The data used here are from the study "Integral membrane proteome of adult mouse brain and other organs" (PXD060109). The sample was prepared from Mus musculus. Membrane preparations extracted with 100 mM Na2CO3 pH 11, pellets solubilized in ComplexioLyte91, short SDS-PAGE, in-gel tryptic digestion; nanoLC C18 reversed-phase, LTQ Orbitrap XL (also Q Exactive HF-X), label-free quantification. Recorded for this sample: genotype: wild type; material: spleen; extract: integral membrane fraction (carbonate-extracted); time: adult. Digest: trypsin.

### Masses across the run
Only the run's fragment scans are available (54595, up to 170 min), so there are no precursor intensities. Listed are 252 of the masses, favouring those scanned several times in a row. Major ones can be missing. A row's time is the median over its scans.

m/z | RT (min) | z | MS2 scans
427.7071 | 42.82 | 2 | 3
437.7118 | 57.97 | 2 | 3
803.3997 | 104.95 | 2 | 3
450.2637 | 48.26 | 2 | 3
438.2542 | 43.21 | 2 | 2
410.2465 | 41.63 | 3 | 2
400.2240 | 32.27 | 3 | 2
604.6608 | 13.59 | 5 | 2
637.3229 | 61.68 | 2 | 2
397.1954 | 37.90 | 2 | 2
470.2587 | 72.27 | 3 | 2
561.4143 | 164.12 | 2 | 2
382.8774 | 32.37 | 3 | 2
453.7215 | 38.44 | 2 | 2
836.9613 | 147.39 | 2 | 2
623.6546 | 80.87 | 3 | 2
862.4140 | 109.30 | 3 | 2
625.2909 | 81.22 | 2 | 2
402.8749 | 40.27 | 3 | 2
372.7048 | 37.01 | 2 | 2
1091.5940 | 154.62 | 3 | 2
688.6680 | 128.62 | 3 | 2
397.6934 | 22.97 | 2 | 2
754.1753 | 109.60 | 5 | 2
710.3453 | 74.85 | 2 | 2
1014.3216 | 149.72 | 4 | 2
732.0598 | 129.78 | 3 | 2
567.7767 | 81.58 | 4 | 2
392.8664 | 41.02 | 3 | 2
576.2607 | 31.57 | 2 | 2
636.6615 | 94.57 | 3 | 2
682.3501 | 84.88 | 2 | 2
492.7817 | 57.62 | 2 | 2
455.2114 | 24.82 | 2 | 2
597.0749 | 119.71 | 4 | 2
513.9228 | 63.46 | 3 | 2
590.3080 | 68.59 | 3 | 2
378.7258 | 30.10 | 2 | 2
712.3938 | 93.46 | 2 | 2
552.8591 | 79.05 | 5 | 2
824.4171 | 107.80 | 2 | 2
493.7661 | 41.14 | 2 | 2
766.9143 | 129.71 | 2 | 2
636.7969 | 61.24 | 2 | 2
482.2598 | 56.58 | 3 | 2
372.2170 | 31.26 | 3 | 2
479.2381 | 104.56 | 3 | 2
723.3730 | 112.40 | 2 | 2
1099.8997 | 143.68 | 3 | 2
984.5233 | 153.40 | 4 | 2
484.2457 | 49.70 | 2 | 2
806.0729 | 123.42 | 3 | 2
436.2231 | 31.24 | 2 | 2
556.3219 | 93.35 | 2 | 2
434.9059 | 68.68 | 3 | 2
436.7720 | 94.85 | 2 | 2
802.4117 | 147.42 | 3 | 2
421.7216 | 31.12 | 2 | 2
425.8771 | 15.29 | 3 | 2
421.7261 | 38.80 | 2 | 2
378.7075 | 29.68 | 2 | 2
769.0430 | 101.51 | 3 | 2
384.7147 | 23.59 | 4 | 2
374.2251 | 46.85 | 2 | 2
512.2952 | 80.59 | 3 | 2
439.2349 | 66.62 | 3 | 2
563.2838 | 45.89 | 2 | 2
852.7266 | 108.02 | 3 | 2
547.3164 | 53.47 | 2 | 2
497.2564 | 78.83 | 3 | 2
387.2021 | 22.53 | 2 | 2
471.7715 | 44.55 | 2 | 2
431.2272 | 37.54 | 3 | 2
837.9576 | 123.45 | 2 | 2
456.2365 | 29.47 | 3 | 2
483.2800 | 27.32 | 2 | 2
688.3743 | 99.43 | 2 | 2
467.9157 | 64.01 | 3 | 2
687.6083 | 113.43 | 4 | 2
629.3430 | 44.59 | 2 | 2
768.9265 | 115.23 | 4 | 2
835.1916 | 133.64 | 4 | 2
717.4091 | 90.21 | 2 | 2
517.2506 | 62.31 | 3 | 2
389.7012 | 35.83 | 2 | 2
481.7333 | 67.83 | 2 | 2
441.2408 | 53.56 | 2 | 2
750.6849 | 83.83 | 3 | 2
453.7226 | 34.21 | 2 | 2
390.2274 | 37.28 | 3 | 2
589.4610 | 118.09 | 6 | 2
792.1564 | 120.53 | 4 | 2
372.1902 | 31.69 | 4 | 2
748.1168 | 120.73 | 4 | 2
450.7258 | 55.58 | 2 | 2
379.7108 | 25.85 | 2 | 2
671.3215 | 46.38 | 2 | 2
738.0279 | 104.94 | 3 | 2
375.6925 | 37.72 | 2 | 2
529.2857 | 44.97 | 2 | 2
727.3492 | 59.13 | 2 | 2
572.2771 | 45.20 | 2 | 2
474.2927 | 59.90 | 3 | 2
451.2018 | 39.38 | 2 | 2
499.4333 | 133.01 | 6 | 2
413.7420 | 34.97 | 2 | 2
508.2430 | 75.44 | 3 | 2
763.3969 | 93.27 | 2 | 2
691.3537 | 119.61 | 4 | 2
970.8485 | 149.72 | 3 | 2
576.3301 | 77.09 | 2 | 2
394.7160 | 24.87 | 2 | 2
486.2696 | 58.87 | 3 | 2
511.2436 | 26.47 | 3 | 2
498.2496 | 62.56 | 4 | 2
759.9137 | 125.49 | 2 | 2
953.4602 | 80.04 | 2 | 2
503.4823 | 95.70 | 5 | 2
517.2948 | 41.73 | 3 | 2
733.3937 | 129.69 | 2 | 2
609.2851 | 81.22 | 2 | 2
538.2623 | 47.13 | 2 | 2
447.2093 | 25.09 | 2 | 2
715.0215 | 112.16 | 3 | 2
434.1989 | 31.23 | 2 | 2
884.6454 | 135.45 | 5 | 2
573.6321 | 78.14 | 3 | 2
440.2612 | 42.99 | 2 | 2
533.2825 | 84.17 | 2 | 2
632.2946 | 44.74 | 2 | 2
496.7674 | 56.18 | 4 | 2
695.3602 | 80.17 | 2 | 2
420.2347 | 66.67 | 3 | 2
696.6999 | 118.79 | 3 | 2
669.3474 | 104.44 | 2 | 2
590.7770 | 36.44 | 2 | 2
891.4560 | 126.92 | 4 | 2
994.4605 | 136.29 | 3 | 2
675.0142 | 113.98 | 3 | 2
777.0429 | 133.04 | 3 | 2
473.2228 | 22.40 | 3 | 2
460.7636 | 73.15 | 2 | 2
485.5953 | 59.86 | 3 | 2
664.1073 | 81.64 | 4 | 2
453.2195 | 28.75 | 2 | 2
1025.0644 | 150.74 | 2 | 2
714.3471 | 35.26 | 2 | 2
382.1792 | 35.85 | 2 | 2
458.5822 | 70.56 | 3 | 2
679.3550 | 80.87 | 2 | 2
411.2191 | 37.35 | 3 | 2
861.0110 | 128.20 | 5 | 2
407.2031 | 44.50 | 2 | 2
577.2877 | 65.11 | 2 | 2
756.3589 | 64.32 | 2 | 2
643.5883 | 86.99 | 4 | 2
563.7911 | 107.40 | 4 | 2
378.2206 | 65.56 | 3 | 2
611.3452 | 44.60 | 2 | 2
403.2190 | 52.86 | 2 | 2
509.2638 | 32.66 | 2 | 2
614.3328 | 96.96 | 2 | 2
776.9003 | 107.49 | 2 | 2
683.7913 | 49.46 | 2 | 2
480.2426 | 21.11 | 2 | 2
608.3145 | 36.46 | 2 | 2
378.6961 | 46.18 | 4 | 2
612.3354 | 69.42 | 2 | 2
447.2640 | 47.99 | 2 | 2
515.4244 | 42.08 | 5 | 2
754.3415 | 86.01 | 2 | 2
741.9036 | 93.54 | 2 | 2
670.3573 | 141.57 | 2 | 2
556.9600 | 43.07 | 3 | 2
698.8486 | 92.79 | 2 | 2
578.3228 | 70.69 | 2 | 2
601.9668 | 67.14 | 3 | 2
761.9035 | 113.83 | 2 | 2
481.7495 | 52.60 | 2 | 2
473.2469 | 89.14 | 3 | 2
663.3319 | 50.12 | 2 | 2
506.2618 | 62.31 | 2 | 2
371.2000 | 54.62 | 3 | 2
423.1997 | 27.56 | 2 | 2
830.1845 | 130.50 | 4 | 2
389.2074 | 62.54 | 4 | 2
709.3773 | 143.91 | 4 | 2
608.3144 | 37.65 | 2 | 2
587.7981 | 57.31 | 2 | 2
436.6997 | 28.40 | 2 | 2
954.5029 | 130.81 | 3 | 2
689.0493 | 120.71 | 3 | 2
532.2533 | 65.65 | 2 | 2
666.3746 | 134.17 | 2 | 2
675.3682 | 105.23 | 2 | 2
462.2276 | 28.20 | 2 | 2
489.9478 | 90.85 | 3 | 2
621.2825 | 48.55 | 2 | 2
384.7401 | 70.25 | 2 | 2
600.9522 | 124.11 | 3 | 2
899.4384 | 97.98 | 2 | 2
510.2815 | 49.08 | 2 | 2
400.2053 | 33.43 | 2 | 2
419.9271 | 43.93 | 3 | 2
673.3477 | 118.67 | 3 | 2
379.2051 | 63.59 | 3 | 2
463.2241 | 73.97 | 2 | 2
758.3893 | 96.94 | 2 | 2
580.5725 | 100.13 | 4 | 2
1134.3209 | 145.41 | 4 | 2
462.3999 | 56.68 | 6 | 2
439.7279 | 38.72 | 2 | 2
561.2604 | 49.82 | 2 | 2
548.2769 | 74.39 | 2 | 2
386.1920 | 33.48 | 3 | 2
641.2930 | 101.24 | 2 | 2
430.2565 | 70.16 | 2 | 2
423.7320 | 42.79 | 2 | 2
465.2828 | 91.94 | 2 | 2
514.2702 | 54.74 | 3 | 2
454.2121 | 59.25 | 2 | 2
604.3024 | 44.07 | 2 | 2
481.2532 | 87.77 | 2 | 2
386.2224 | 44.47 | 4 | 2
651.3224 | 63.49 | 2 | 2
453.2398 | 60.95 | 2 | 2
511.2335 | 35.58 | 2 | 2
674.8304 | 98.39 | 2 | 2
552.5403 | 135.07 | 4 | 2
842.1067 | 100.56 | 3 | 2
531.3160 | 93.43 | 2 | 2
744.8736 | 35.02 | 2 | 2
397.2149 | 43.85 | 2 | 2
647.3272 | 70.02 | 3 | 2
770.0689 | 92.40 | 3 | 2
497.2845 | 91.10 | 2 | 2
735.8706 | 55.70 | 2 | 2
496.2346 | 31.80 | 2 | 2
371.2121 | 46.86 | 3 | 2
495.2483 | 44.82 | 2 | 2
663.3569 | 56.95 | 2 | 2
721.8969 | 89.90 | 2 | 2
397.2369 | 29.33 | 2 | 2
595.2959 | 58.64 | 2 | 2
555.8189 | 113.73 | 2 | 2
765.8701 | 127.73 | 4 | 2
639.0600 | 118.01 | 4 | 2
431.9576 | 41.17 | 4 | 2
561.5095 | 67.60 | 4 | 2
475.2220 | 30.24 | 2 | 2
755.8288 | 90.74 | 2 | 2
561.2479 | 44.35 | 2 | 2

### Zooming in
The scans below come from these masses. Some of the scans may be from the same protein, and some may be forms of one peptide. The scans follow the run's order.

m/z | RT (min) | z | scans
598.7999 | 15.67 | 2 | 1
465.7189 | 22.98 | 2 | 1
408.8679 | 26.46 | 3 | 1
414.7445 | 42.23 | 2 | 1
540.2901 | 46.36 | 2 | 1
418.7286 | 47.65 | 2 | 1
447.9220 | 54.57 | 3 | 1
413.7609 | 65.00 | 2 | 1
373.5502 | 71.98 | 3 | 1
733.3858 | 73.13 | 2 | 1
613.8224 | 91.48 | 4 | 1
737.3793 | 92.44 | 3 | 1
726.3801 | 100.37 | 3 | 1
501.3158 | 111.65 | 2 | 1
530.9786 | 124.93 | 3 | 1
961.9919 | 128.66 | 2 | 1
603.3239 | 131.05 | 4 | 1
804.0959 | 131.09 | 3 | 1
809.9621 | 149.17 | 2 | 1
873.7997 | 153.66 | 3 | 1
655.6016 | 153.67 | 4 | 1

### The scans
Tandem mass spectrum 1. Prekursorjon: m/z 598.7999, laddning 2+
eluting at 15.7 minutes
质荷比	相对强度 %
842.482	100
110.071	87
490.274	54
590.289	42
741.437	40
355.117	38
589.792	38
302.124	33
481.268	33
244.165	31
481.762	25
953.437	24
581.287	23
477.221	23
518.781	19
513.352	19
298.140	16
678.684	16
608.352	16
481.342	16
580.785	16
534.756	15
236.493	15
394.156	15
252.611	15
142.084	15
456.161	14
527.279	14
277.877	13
Fragment ions:
y2 +PK	244.165
y4 +LR	513.352
y6 +NN	741.437
y7 +T	842.482
y8^2+ +H	490.274
y9^2+ +G	518.781
b3 +C(cam)GH	355.117
b4 +T	456.161
b8	953.437
b8^2+	477.221
y8-H2O^2+	481.268
y8-NH3^2+	481.762
precursor-H2O^2+	589.792
precursor-NH3^2+	590.289
Imm-H	110.071
Rank 1: C(cam)GHTNNLRPK
Confidence: secure
Source protein: Ubiquitin-ribosomal protein eL40 fusion protein (Uba52, P62984)

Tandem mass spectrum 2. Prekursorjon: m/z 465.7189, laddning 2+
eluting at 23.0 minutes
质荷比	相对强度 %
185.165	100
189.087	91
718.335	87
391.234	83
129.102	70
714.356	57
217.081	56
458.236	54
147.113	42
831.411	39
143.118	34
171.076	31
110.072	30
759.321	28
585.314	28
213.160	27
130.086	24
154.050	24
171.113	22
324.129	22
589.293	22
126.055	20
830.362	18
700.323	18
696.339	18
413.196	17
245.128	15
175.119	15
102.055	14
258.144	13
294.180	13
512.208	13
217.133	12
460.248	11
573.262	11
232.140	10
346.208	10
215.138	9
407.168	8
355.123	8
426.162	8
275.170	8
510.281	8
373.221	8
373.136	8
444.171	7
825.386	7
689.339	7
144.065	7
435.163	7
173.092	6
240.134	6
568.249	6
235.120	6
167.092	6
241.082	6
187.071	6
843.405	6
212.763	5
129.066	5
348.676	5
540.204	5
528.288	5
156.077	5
Fragment ions:
y1 +K	147.113
y2 +F	294.180
y3 +P	391.234
y4 +H	528.288
y5 +G	585.314
y6 +E	714.356
y7 +E	843.405
b2 +SE	217.081
b5 +EGH	540.204
y1-H2O	129.102
y1-NH3	130.086
y3-H2O	373.221
y4-H2O	510.281
y6-H2O	696.339
y6-H2O^2+	348.676
y7-H2O	825.386
y7-H2O^2+	413.196
a2	189.087
a5	512.208
EGH internal	324.129
Imm-E	102.055
Imm-H	110.072
Rank 1: SEEGHPFK
Confidence: probable

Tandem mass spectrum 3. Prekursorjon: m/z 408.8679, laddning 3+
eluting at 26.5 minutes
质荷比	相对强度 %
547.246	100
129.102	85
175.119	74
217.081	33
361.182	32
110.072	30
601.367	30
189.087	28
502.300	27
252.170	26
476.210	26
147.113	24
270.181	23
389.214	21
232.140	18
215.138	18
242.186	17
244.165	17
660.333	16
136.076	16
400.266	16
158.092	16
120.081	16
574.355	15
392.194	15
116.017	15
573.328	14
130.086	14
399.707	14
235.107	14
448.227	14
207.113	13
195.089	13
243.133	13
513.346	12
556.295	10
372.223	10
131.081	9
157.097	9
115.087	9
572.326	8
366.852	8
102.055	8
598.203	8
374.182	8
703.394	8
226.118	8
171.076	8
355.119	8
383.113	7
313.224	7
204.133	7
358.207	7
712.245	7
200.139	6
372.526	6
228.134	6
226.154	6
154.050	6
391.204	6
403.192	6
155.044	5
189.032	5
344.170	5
Fragment ions:
y1 +K	147.113
y2 +P	244.165
y3 +R	400.266
y4 +L	513.346
b1 +(fo)-C(cam)	189.032
b3 +GH	383.113
b5 +TN	598.203
b6 +N	712.245
y1-H2O	129.102
y1-NH3	130.086
y2-H2O	226.154
a3	355.119
precursor-NH3^3+	403.192
Imm-H	110.072
Rank 1: (fo)-C(cam)GHTNNLRPK
Confidence: outside chance
Source protein: Ubiquitin-ribosomal protein eL40 fusion protein (Uba52, P62984), if the peptide is right

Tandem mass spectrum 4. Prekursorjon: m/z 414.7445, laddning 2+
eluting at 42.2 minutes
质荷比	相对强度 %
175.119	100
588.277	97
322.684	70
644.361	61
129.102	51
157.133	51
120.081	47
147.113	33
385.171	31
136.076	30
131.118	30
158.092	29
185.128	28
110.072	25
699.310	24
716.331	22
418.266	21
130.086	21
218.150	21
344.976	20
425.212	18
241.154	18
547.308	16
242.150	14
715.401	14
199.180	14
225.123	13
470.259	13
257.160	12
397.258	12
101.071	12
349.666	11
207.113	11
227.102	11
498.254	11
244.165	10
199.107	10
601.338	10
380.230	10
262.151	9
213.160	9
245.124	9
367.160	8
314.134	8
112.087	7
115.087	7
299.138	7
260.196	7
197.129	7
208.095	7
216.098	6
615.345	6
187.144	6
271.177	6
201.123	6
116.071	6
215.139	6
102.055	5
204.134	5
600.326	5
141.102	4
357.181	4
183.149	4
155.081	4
Fragment ions:
y1 +K	147.113
y2 +I	260.196
y4 +SA	418.266
y5 +E	547.308
y6 +P	644.361
y6^2+	322.684
y7 +A	715.401
b2 +IA	185.128
b5 +PES	498.254
y1-H2O	129.102
y1-NH3	130.086
y4-NH3^2+	201.123
a2	157.133
a5	470.259
PES internal	314.134
APES internal	385.171
Imm-E	102.055
Rank 1: IAPESAIK
Confidence: favoured
Close rivals: IAPETAVK, outside chance
Another sequence also explains some of the peaks.
Source protein: Mitochondrial adenyl nucleotide antiporter SLC25A25 (Slc25a25, A2ASZ8) (or a close relative), if the peptide is right

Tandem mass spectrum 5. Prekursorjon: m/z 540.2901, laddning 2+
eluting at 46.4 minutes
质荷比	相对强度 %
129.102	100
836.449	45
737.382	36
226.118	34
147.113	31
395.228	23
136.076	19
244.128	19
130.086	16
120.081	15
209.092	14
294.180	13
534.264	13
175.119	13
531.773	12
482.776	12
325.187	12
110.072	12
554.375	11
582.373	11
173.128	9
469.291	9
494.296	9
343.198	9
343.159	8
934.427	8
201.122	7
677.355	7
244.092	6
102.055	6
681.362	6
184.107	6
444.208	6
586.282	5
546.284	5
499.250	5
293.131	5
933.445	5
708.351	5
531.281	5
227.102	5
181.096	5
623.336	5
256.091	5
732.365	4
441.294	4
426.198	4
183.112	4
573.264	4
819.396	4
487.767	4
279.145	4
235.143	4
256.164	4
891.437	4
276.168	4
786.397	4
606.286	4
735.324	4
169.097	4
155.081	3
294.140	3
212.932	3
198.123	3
Fragment ions:
y1 +K	147.113
y2 +F	294.180
y3 +T	395.228
y4 +V	494.296
y5 +E	623.336
y6 +N	737.382
y7 +V	836.449
y8^2+ +K	482.776
b2 +DK	244.128
b3 +V	343.198
b5 +NE	586.282
b7 +VT	786.397
y1-H2O	129.102
y1-NH3	130.086
y2-H2O	276.168
b2-H2O	226.118
b2-NH3	227.102
b3-H2O	325.187
precursor-H2O^2+	531.281
precursor-NH3^2+	531.773
VT-CO internal	173.128
VT-H2O internal	183.112
VT internal	201.122
NE internal	244.092
VNE internal	343.159
NEVT internal	444.208
Imm-E	102.055
Imm-F	120.081
Rank 1: DKVNEVTFK
Confidence: secure
Source protein: Transmembrane emp24 domain-containing protein 11 (Tmed11, Q9D2R4)

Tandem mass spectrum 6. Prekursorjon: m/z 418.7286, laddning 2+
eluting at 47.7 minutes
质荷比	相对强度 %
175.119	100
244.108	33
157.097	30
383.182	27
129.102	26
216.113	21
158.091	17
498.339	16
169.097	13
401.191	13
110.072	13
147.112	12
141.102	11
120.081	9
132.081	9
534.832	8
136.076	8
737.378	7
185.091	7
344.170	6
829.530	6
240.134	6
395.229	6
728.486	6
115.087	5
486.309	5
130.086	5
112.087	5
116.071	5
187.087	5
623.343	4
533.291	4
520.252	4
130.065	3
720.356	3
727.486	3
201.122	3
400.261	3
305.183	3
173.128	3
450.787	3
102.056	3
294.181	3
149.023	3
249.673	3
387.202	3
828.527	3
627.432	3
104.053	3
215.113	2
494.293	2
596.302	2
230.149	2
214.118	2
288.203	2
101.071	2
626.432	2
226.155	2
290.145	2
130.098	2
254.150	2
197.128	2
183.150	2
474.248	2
Compared with scan 5, this peptide measures about 243.12 Da lighter. Recurring here: that scan's y1, y2, y3, y4, y5 and y6.
Fragment ions:
y1 +K	147.112
y2 +F	294.181
y3 +T	395.229
y4 +V	494.293
y5 +E	623.343
y6 +N	737.378
b2 +VN	214.118
y1-H2O	129.102
y1-NH3	130.086
y6-NH3	720.356
Imm-E	102.056
Imm-F	120.081
Rank 1: VNEVTFK
Confidence: probable
Source protein: Transmembrane emp24 domain-containing protein 11 (Tmed11, Q9D2R4)
Further peaks fit a co-eluting peptide: SPPAATTKPLLR (3+, m/z 417.92): y1 175.119, b2 185.091, y2 288.203, y4 498.339, y5 626.432, y6 727.486, y7 828.527

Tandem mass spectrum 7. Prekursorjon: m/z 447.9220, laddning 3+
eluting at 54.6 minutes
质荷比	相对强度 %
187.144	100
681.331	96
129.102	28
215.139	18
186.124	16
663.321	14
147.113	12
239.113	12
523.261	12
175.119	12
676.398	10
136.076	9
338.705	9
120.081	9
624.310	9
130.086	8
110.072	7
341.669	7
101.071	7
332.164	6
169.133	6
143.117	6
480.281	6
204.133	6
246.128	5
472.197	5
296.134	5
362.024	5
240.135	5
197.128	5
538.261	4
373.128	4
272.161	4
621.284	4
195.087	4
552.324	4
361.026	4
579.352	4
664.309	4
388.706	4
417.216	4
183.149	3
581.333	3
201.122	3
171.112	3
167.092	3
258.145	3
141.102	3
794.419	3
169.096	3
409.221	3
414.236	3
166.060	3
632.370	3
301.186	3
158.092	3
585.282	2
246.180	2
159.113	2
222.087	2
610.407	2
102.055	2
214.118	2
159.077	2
Fragment ions:
y1 +K	147.113
y2 +V	246.180
y3^2+ +F	197.128
y4 +S	480.281
y5 +V	579.352
y6 +P	676.398
y6^2+	338.705
y10^2+	552.324
y11^3+ +H	414.236
b2 +TH	239.113
b3 +G	296.134
b4 +L	409.221
b5 +E	538.261
y1-H2O	129.102
y1-NH3	130.086
Imm-E	102.055
Imm-H	110.072
Imm-F	120.081
Rank 1: THGLEKPVSFVK
Confidence: secure
Source protein: Neuroblastoma amplified sequence (Nbas, E9Q411)
Further peaks fit a co-eluting peptide: TLGTGSFGR (2+, m/z 448.23): y1 175.119, b2 215.139, b3 272.161, y5 523.261, y6 624.310, y7 681.331, y8 794.419

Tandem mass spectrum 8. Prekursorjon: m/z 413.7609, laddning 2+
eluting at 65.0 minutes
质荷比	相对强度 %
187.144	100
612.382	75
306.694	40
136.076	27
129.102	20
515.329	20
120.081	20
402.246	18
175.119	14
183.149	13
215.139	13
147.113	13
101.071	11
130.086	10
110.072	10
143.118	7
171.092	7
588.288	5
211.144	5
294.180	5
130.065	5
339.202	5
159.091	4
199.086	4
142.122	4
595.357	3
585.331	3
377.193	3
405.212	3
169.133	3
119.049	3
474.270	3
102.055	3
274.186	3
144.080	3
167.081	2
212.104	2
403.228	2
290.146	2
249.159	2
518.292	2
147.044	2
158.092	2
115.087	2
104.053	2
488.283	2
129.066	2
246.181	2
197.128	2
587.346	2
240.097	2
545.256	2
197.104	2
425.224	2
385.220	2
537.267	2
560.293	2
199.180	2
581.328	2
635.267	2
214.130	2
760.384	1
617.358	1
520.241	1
Fragment ions:
y1 +R	175.119
y2 +V	274.186
y3 +Q	402.246
y4 +L	515.329
y5 +P	612.382
y5^2+	306.694
b2 +TL	215.139
y1-NH3	158.092
y3-NH3	385.220
y5-NH3	595.357
b2-H2O	197.128
b3-H2O	294.180
a2	187.144
LP-CO internal	183.149
LP internal	211.144
PLQ internal	339.202
Imm-Q	101.071
Rank 1: TLPLQVR
Confidence: secure
Source protein: Neuroblastoma amplified sequence (Nbas, E9Q411)

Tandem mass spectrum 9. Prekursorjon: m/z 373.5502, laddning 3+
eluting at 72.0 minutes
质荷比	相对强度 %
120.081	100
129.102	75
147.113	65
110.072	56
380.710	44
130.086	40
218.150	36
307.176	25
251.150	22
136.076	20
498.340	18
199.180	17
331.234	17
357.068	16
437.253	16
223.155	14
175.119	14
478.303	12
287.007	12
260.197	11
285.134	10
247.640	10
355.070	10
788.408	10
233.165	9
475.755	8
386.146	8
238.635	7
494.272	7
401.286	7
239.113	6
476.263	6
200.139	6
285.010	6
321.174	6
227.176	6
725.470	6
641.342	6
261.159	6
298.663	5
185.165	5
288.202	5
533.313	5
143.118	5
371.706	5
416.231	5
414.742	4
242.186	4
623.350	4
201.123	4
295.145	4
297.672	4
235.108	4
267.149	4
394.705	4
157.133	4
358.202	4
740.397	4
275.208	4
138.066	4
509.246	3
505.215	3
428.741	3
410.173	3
Fragment ions:
y1 +K	147.113
y2 +A	218.150
y3 +I	331.234
y4 +F	478.303
y6 +DF	740.397
b2 +HL	251.150
b4 +KD	494.272
b4^2+	247.640
b5 +F	641.342
b5^2+	321.174
b6 +F	788.408
b6^2+	394.705
y1-H2O	129.102
y1-NH3	130.086
y2-H2O	200.139
y2-NH3	201.123
b4-H2O	476.263
b4-H2O^2+	238.635
a2	223.155
FI-CO internal	233.165
LK internal	242.186
FI internal	261.159
FF-CO internal	267.149
FF internal	295.145
DFF internal	410.173
Imm-H	110.072
Imm-F	120.081
Rank 1: HLKDFFIAK
Confidence: secure
Source protein: Transmembrane emp24 domain-containing protein 11 (Tmed11, Q9D2R4)

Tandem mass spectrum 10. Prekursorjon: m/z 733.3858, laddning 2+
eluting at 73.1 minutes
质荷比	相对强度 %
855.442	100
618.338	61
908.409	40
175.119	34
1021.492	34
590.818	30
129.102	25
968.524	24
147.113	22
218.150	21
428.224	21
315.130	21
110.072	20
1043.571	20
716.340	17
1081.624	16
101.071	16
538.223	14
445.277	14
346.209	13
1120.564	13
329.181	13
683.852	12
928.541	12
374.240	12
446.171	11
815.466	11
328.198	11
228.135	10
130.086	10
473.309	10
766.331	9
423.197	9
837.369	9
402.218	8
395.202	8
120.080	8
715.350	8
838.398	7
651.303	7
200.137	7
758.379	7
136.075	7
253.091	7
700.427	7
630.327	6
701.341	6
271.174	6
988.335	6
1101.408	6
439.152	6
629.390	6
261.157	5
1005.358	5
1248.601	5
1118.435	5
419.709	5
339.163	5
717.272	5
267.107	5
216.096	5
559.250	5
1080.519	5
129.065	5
Fragment ions:
y1 +K	147.113
y2 +A	218.150
y3 +Q	346.209
y4 +V	445.277
y6 +AI	629.390
y7 +A	700.427
y8 +D	815.466
y9 +L	928.541
y10 +D	1043.571
y11^2+ +H	590.818
y13^2+ +GE	683.852
b4	423.197
b5 +D	538.223
b6 +L	651.303
b7 +D	766.331
b8 +A	837.369
b9 +A	908.409
b10 +I	1021.492
b11 +V	1120.564
b12 +Q	1248.601
y1-NH3	130.086
y2-H2O	200.137
y3-H2O	328.198
y3-NH3	329.181
a2	129.102
a4	395.202
VQ internal	228.135
HD internal	253.091
EH internal	267.107
Imm-Q	101.071
Imm-H	110.072
Rank 1: VGEHDLDAAIVQAK
Confidence: secure
Source protein: Transmembrane emp24 domain-containing protein 11 (Tmed11, Q9D2R4)

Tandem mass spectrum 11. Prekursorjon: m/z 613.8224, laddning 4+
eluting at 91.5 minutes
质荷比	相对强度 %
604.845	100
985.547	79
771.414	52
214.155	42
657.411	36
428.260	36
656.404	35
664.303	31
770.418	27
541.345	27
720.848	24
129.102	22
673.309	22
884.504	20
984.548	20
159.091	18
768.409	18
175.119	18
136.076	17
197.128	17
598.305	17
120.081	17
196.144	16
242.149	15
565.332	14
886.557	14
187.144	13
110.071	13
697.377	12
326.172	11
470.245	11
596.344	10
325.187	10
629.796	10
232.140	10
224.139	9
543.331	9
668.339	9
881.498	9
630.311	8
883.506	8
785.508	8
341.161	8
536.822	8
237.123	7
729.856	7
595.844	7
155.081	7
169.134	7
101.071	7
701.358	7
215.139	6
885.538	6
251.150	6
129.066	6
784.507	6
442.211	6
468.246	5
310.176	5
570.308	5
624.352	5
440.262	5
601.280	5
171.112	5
Fragment ions:
y1 +R	175.119
y4 +GTH	470.245
y5 +Q	598.305
y6 +V	697.377
y7 +A	768.409
y8 +L	881.498
b2 +HL	251.150
b11^2+	601.280
b12^2+ +G	629.796
b13^2+ +S	673.309
b14^2+ +L	729.856
b13-H2O^2+	664.303
b14-H2O^2+	720.848
Imm-Q	101.071
Imm-H	110.071
Rank 1: HLQEAGHEVEAGSLLLAVQGTHR
Confidence: secure
Source protein: Neuroblastoma amplified sequence (Nbas, E9Q411)

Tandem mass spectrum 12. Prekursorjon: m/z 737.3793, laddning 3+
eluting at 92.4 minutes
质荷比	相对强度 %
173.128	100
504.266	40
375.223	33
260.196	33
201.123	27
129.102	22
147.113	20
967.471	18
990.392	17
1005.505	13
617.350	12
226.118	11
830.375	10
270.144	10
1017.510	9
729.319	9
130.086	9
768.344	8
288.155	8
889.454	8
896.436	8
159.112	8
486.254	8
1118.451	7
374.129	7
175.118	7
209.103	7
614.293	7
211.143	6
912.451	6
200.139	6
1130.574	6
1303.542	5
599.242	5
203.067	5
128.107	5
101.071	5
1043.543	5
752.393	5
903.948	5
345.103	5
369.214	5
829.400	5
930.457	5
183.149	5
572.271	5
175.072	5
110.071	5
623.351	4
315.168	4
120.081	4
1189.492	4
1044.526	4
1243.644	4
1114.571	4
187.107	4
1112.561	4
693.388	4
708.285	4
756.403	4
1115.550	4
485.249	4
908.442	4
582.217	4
Fragment ions: none made
Rank 1: not identified

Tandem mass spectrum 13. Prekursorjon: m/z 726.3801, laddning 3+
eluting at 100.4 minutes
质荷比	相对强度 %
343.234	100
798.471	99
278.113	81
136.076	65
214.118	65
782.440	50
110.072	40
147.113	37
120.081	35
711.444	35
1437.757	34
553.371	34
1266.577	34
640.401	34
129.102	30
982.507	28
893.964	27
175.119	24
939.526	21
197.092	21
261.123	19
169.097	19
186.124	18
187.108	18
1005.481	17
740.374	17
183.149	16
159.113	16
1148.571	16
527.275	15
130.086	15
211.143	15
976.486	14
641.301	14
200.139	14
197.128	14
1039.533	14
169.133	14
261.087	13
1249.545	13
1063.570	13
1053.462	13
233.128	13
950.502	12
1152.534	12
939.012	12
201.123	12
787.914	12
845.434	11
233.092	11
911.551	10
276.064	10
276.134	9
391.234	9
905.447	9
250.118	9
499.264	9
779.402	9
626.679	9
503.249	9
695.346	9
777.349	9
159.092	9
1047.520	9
Fragment ions:
y1 +K	147.113
y3 +PV	343.234
y5 +PL	553.371
y6 +S	640.401
y7 +A	711.444
y8 +S	798.471
y9 +I	911.551
y14	1437.757
y15^2+ +H	787.914
y18^2+ +FEI	982.507
y19^2+ +N	1039.533
b2 +VN	214.118
b6	740.374
b10	1152.534
b11 +N	1266.577
y1-H2O	129.102
y1-NH3	130.086
y15-NH3^2+	779.402
b2-NH3	197.092
b9-H2O	1005.481
b9-H2O^2+	503.249
b11-NH3	1249.545
a2	186.124
PV-CO internal	169.133
PL-CO internal	183.149
PV internal	197.128
IS internal	201.123
PL internal	211.143
Imm-H	110.072
Imm-F	120.081
Rank 1: VNFEIHPEGENISASPLPVK
Confidence: secure
Source protein: Neuroblastoma amplified sequence (Nbas, E9Q411)

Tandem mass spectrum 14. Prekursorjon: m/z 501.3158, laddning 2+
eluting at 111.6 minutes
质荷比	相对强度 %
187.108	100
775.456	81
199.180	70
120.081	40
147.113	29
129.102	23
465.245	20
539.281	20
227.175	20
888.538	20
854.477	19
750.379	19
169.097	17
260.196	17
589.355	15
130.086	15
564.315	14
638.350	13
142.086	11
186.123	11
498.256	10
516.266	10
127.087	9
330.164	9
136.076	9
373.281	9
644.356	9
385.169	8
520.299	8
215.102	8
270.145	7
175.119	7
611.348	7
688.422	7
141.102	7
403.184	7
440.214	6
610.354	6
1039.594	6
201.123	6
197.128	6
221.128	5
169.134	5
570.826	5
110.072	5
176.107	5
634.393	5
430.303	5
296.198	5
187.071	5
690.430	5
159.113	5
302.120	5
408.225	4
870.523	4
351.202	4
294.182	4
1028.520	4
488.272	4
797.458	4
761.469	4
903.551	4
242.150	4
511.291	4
Fragment ions:
y1 +K	147.113
y2 +L	260.196
y3 +L	373.281
y5 +SE	589.355
y6 +V	688.422
y7 +S	775.456
y8 +L	888.538
b2 +IL	227.175
y1-H2O	129.102
y1-NH3	130.086
y8-H2O	870.523
b3-H2O	296.198
a2	199.180
SEL internal	330.164
SVSE internal	403.184
Rank 1: ILSVSELLK
Confidence: secure
Source protein: Neuroblastoma amplified sequence (Nbas, E9Q411)
Further peaks fit a co-eluting peptide: VPVENVLGEVGGGFK (3+, m/z 500.94): b2 197.128, y2 294.182, y3 351.202, y4 408.225, y5 465.245, b5 539.281, y6 564.315, b6 638.350, y8 750.379

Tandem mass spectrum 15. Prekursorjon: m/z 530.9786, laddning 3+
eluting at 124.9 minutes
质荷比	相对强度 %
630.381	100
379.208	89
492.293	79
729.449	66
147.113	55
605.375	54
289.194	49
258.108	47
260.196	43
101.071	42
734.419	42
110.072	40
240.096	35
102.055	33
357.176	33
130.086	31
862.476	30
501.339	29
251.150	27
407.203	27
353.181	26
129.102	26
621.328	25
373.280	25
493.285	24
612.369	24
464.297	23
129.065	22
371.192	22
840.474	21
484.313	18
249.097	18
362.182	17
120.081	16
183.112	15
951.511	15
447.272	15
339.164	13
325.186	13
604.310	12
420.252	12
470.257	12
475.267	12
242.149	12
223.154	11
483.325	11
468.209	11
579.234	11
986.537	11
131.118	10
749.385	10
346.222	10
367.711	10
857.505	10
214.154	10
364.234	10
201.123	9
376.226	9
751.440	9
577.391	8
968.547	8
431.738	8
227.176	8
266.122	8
Fragment ions:
y1 +K	147.113
y2 +L	260.196
y3 +I	373.280
y4 +Q	501.339
y5 +E	630.381
y6 +V	729.449
y7 +Q	857.505
y12^3+	493.285
b2 +LQ	242.149
b3 +H	379.208
b4 +L	492.293
b5 +I	605.375
b6 +E	734.419
b6^2+	367.711
b7 +Q	862.476
b7^2+	431.738
y1-H2O	129.102
y1-NH3	130.086
y4-H2O	483.325
y4-NH3	484.313
y5-H2O	612.369
y7-NH3	840.474
y7-H2O^2+	420.252
y8-H2O	968.547
b3-NH3	362.182
b4-NH3	475.267
a2	214.154
a4	464.297
HL-CO internal	223.154
LI internal	227.176
EQ-H2O internal	240.096
HL internal	251.150
EQ internal	258.108
QH internal	266.122
EQV-H2O internal	339.164
IEQ-H2O internal	353.181
EQV internal	357.176
HLI internal	364.234
IEQ internal	371.192
IEQV internal	470.257
Imm-Q	101.071
Imm-E	102.055
Imm-H	110.072
Rank 1: LQHLIEQVEQILK
Confidence: secure
Source protein: Transmembrane emp24 domain-containing protein 11 (Tmed11, Q9D2R4)

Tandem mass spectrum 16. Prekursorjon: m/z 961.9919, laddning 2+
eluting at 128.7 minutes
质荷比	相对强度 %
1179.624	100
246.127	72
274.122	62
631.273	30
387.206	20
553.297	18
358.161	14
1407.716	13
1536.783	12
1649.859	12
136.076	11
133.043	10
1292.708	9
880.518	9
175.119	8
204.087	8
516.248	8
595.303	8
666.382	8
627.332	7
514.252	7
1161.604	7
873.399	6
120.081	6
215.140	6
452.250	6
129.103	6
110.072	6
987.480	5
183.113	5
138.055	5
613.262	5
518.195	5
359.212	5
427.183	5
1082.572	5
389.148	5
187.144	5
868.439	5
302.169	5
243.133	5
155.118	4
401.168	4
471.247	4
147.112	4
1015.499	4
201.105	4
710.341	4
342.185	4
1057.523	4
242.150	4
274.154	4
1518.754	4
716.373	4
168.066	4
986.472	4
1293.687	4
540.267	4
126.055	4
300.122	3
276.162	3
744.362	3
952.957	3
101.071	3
Fragment ions:
y1 +K	147.112
y4 +GTF	452.250
y5 +T	553.297
y6 +I	666.382
y8 +TL	880.518
y10 +SD	1082.572
y11 +P	1179.624
y12 +I	1292.708
y14 +ED	1536.783
y15 +I	1649.859
b2 +C(cam)I	274.122
b3 +I	387.206
b4 +E	516.248
b5 +D	631.273
b6 +I	744.362
y1-H2O	129.103
y11-H2O	1161.604
y14-H2O	1518.754
b5-H2O	613.262
a1	133.043
a2	246.127
a3	359.212
TL-CO internal	187.144
TL internal	215.140
IE internal	243.133
IED internal	358.161
PSDT internal	401.168
IIED internal	471.247
PSDTL internal	514.252
PSDTLI internal	627.332
Imm-F	120.081
Rank 1: C(cam)IIEDIPSDTLITGTFK
Confidence: secure
Source protein: Transmembrane emp24 domain-containing protein 11 (Tmed11, Q9D2R4)

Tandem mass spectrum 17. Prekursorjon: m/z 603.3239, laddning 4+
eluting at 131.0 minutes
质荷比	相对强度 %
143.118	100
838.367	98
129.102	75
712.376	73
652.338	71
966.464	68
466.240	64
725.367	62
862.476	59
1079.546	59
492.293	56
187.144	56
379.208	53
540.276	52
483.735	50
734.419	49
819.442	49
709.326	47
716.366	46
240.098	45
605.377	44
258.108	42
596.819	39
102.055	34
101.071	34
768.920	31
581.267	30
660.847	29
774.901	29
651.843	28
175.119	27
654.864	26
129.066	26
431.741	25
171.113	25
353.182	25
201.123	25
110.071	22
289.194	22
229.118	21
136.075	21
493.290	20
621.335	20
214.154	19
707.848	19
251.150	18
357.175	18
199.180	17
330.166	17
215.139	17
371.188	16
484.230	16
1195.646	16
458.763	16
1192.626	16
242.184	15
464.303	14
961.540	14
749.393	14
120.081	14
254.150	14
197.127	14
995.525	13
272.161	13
Against scan 15, this peptide measures about 819.35 Da heavier. The peaks in common include scan 15's b3, b4, b5, b6, b7 and b7^2+. Moved by the same mass: scan 15's y1 to 966.464 (y7 here), y2 to 1079.546 (y8 here), y3 to 1192.626 (y9 here).
Fragment ions:
y1 +R	175.119
y3 +YQ	466.240
y4 +D	581.267
y5 +Q	709.326
y6 +E	838.367
y7 +K	966.464
y7^2+	483.735
y8 +L	1079.546
y8^2+	540.276
y9 +I	1192.626
y9^2+	596.819
y10^2+ +Q	660.847
y11^2+ +E	725.367
y12^2+ +V	774.901
b3 +LQH	379.208
b4 +L	492.293
b5 +I	605.377
b6 +E	734.419
b7 +Q	862.476
b7^2+	431.741
b8 +V	961.540
y10-H2O^2+	651.843
y10-NH3^2+	652.338
y11-H2O^2+	716.366
a2	214.154
VE-CO internal	201.123
VE internal	229.118
EQ-H2O internal	240.098
LK internal	242.184
HL internal	251.150
EQ internal	258.108
EQV internal	357.175
Imm-Q	101.071
Imm-E	102.055
Imm-H	110.071
Imm-Y	136.075
Rank 1: LQHLIEQVEQILKEQDYQR
Confidence: secure
Source protein: Transmembrane emp24 domain-containing protein 11 (Tmed11, Q9D2R4)

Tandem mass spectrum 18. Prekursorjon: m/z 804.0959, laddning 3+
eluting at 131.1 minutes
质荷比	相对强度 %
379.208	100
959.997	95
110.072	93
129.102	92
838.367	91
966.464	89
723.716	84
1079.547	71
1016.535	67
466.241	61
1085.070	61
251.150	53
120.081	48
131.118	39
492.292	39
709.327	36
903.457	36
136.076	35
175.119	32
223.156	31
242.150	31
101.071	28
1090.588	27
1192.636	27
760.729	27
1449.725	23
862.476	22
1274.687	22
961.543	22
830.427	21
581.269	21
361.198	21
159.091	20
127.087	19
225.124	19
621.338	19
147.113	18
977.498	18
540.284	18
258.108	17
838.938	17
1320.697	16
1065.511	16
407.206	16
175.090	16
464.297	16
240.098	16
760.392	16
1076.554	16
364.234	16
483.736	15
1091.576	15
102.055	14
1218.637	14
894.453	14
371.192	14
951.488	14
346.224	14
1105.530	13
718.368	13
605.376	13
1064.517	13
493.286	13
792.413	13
The same neutral mass as scan 17, at another charge and at about the same time. Shared peaks include scan 17's y4, y5, y6, y7, y7^2+, y8, y8^2+ and y9.
Fragment ions:
y1 +R	175.119
y3 +YQ	466.241
y4 +D	581.269
y5 +Q	709.327
y6 +E	838.367
y7 +K	966.464
y7^2+	483.736
y8 +L	1079.547
y8^2+	540.284
y9 +I	1192.636
y10 +Q	1320.697
y11 +E	1449.725
y13^2+ +QV	838.938
y14^2+ +E	903.457
y15^2+ +I	959.997
y16^2+ +L	1016.535
y17^2+ +H	1085.070
y17^3+	723.716
b2 +LQ	242.150
b3 +H	379.208
b4 +L	492.292
b5 +I	605.376
b7 +EQ	862.476
b8 +V	961.543
b9 +E	1090.588
b10 +Q	1218.637
y13-NH3^2+	830.427
y14-H2O^2+	894.453
y15-NH3^2+	951.488
y17-NH3^2+	1076.554
b2-NH3	225.124
b3-H2O	361.198
a4	464.297
HL-CO internal	223.156
EQ-H2O internal	240.098
HL internal	251.150
EQ internal	258.108
HLI internal	364.234
IEQ internal	371.192
Imm-Q	101.071
Imm-E	102.055
Imm-H	110.072
Imm-Y	136.076
Rank 1: LQHLIEQVEQILKEQDYQR
Confidence: secure
Source protein: Transmembrane emp24 domain-containing protein 11 (Tmed11, Q9D2R4)

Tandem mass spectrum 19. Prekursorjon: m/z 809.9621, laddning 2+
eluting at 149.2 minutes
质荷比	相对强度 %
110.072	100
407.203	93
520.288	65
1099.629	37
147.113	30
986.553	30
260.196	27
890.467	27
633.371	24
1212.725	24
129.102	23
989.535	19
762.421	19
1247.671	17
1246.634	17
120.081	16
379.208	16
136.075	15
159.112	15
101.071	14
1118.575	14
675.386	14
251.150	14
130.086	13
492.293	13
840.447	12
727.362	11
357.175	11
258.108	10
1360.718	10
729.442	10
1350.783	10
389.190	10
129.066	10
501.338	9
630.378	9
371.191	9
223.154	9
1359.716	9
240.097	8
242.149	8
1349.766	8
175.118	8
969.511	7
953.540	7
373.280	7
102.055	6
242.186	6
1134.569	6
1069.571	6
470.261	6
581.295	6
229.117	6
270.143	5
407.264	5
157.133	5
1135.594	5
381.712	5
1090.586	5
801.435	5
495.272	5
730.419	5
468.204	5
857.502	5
Compared with scan 15, the neutral mass is about 28.00 Da heavier. Recurring here: scan 15's y1, y2, y3, y4, y5, y6 and y7. Shifted by that mass: that scan's b2 to 270.143, b3 to 407.203, b4 to 520.288, b5 to 633.371, b6 to 762.421.
Fragment ions:
y1 +K	147.113
y2 +L	260.196
y3 +I	373.280
y4 +Q	501.338
y5 +E	630.378
y6 +V	729.442
y7 +Q	857.502
y8 +E	986.553
y9 +I	1099.629
y10 +L	1212.725
y11 +H	1349.766
y11^2+	675.386
b2 +(fo)-LQ	270.143
b3 +H	407.203
b4 +L	520.288
b5 +I	633.371
b6 +E	762.421
b6^2+	381.712
b7 +Q	890.467
b8 +V	989.535
b8^2+	495.272
b9 +E	1118.575
b10 +Q	1246.634
b11 +I	1359.716
y1-H2O	129.102
y1-NH3	130.086
y2-H2O	242.186
y8-NH3	969.511
y12-H2O^2+	730.419
b3-H2O	389.190
a2	242.149
a3	379.208
a4	492.293
a9	1090.586
precursor-NH3^2+	801.435
HL-CO internal	223.154
VE internal	229.117
EQ-H2O internal	240.097
HL internal	251.150
EQ internal	258.108
EQV internal	357.175
IEQ internal	371.191
IEQV internal	470.261
Imm-Q	101.071
Imm-E	102.055
Imm-H	110.072
b11 M+1	1360.718
Rank 1: (fo)-LQHLIEQVEQILK
Confidence: probable
Source protein: Transmembrane emp24 domain-containing protein 11 (Tmed11, Q9D2R4)

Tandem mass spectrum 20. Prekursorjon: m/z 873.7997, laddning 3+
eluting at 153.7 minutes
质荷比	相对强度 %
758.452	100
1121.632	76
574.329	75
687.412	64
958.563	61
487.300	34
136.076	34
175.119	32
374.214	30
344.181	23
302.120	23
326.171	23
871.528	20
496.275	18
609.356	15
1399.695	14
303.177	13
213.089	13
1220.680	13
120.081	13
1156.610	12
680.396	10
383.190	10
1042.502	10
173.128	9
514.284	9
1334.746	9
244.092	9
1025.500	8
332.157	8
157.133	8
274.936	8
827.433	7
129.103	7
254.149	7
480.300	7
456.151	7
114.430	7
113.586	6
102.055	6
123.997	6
Fragment ions:
y1 +R	175.119
y2 +Q	303.177
y3 +A	374.214
y4 +L	487.300
y5 +S	574.329
y6 +L	687.412
y7 +A	758.452
y8 +I	871.528
y9 +S	958.563
y10 +Y	1121.632
y11 +V	1220.680
y12 +N	1334.746
b3 +ETI	344.181
b5 +LG	514.284
b11	1156.610
b13 +EN	1399.695
b2-H2O	213.089
b3-H2O	326.171
b5-H2O	496.275
b6-H2O	609.356
b7-H2O	680.396
a1	102.055
EN internal	244.092
Imm-Y	136.076
Rank 1: ETILGLAESLEENVYSIALSLAQR
Confidence: secure
Source protein: Neuroblastoma amplified sequence (Nbas, E9Q411)

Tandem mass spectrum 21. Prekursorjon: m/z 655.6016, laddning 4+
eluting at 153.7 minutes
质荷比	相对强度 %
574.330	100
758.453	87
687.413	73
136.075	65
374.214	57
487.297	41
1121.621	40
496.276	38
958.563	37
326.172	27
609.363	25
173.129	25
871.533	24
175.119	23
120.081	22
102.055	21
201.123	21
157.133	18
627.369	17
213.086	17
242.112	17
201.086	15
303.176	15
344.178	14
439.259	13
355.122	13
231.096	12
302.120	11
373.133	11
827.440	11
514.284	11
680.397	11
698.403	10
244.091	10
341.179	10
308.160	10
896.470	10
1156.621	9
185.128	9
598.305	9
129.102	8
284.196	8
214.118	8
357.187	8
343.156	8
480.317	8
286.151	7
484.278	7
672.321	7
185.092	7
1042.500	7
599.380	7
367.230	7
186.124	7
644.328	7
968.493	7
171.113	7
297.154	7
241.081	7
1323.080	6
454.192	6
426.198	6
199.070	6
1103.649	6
The same neutral mass as scan 20, in a different charge state and at about the same time. Shared peaks include scan 20's y3, y4, y5, y6, y7, y8, y9 and y10.
Fragment ions:
y1 +R	175.119
y2 +Q	303.176
y3 +A	374.214
y4 +L	487.297
y5 +S	574.330
y6 +L	687.413
y7 +A	758.453
y8 +I	871.533
y9 +S	958.563
y10 +Y	1121.621
b2 +ET	231.096
b3 +I	344.178
b5 +LG	514.284
b6 +L	627.369
b7 +A	698.403
b8 +E	827.440
y2-NH3	286.151
y3-NH3	357.187
b2-H2O	213.086
b3-H2O	326.172
b4-H2O	439.259
b5-H2O	496.276
b6-H2O	609.363
b7-H2O	680.397
b9-H2O	896.470
a1	102.055
LA-CO internal	157.133
LG internal	171.113
SL-CO internal	173.129
LA internal	185.128
NV-CO internal	186.124
AE internal	201.086
SL internal	201.123
NV internal	214.118
EN internal	244.091
ILG internal	284.196
EEN-H2O internal	355.122
EEN internal	373.133
Imm-Y	136.075
Rank 1: ETILGLAESLEENVYSIALSLAQR
Confidence: secure
Source protein: Neuroblastoma amplified sequence (Nbas, E9Q411)

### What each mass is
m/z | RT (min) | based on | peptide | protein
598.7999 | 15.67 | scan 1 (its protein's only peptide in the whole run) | C(cam)GHTNNLRPK | Uba52 (rests on one peptide)
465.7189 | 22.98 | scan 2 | SEEGHPFK | -
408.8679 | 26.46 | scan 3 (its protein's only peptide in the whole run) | (fo)-C(cam)GHTNNLRPK (only a guess) | Uba52, if the peptide is right (rests on one peptide)
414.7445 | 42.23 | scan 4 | IAPESAIK (uncertain) | Slc25a25 (or a close relative), if the peptide is right
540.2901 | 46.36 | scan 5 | DKVNEVTFK | Tmed11
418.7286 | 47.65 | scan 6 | VNEVTFK | Tmed11
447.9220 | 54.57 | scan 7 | THGLEKPVSFVK | Nbas
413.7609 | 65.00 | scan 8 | TLPLQVR | Nbas
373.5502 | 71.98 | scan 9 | HLKDFFIAK | Tmed11
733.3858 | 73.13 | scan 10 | VGEHDLDAAIVQAK | Tmed11
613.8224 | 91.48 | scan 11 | HLQEAGHEVEAGSLLLAVQGTHR | Nbas
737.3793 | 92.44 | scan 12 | unknown | -
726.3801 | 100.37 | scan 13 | VNFEIHPEGENISASPLPVK | Nbas
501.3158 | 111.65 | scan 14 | ILSVSELLK | Nbas
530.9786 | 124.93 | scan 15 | LQHLIEQVEQILK | Tmed11
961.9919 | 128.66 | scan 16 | C(cam)IIEDIPSDTLITGTFK | Tmed11
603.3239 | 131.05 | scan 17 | LQHLIEQVEQILKEQDYQR | Tmed11
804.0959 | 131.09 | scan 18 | LQHLIEQVEQILKEQDYQR | Tmed11
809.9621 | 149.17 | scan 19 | (fo)-LQHLIEQVEQILK | Tmed11
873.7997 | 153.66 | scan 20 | ETILGLAESLEENVYSIALSLAQR | Nbas
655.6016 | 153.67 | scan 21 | ETILGLAESLEENVYSIALSLAQR | Nbas

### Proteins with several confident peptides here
- Scans 5, 6, 9, 10, 15, 16, 17, 18 and 19: 7 peptides of Transmembrane emp24 domain-containing protein 11 (Tmed11, Q9D2R4). These scans cover residues 29-45, 125-166 and 204-212 of its 215 residues.
- Scans 7, 8, 11, 13, 14, 20 and 21: 6 peptides of Neuroblastoma amplified sequence (Nbas, E9Q411). These scans cover residues 1042-1062, 1229-1235, 1368-1387, 1654-1677 and 2318-2340 of its 2356 residues.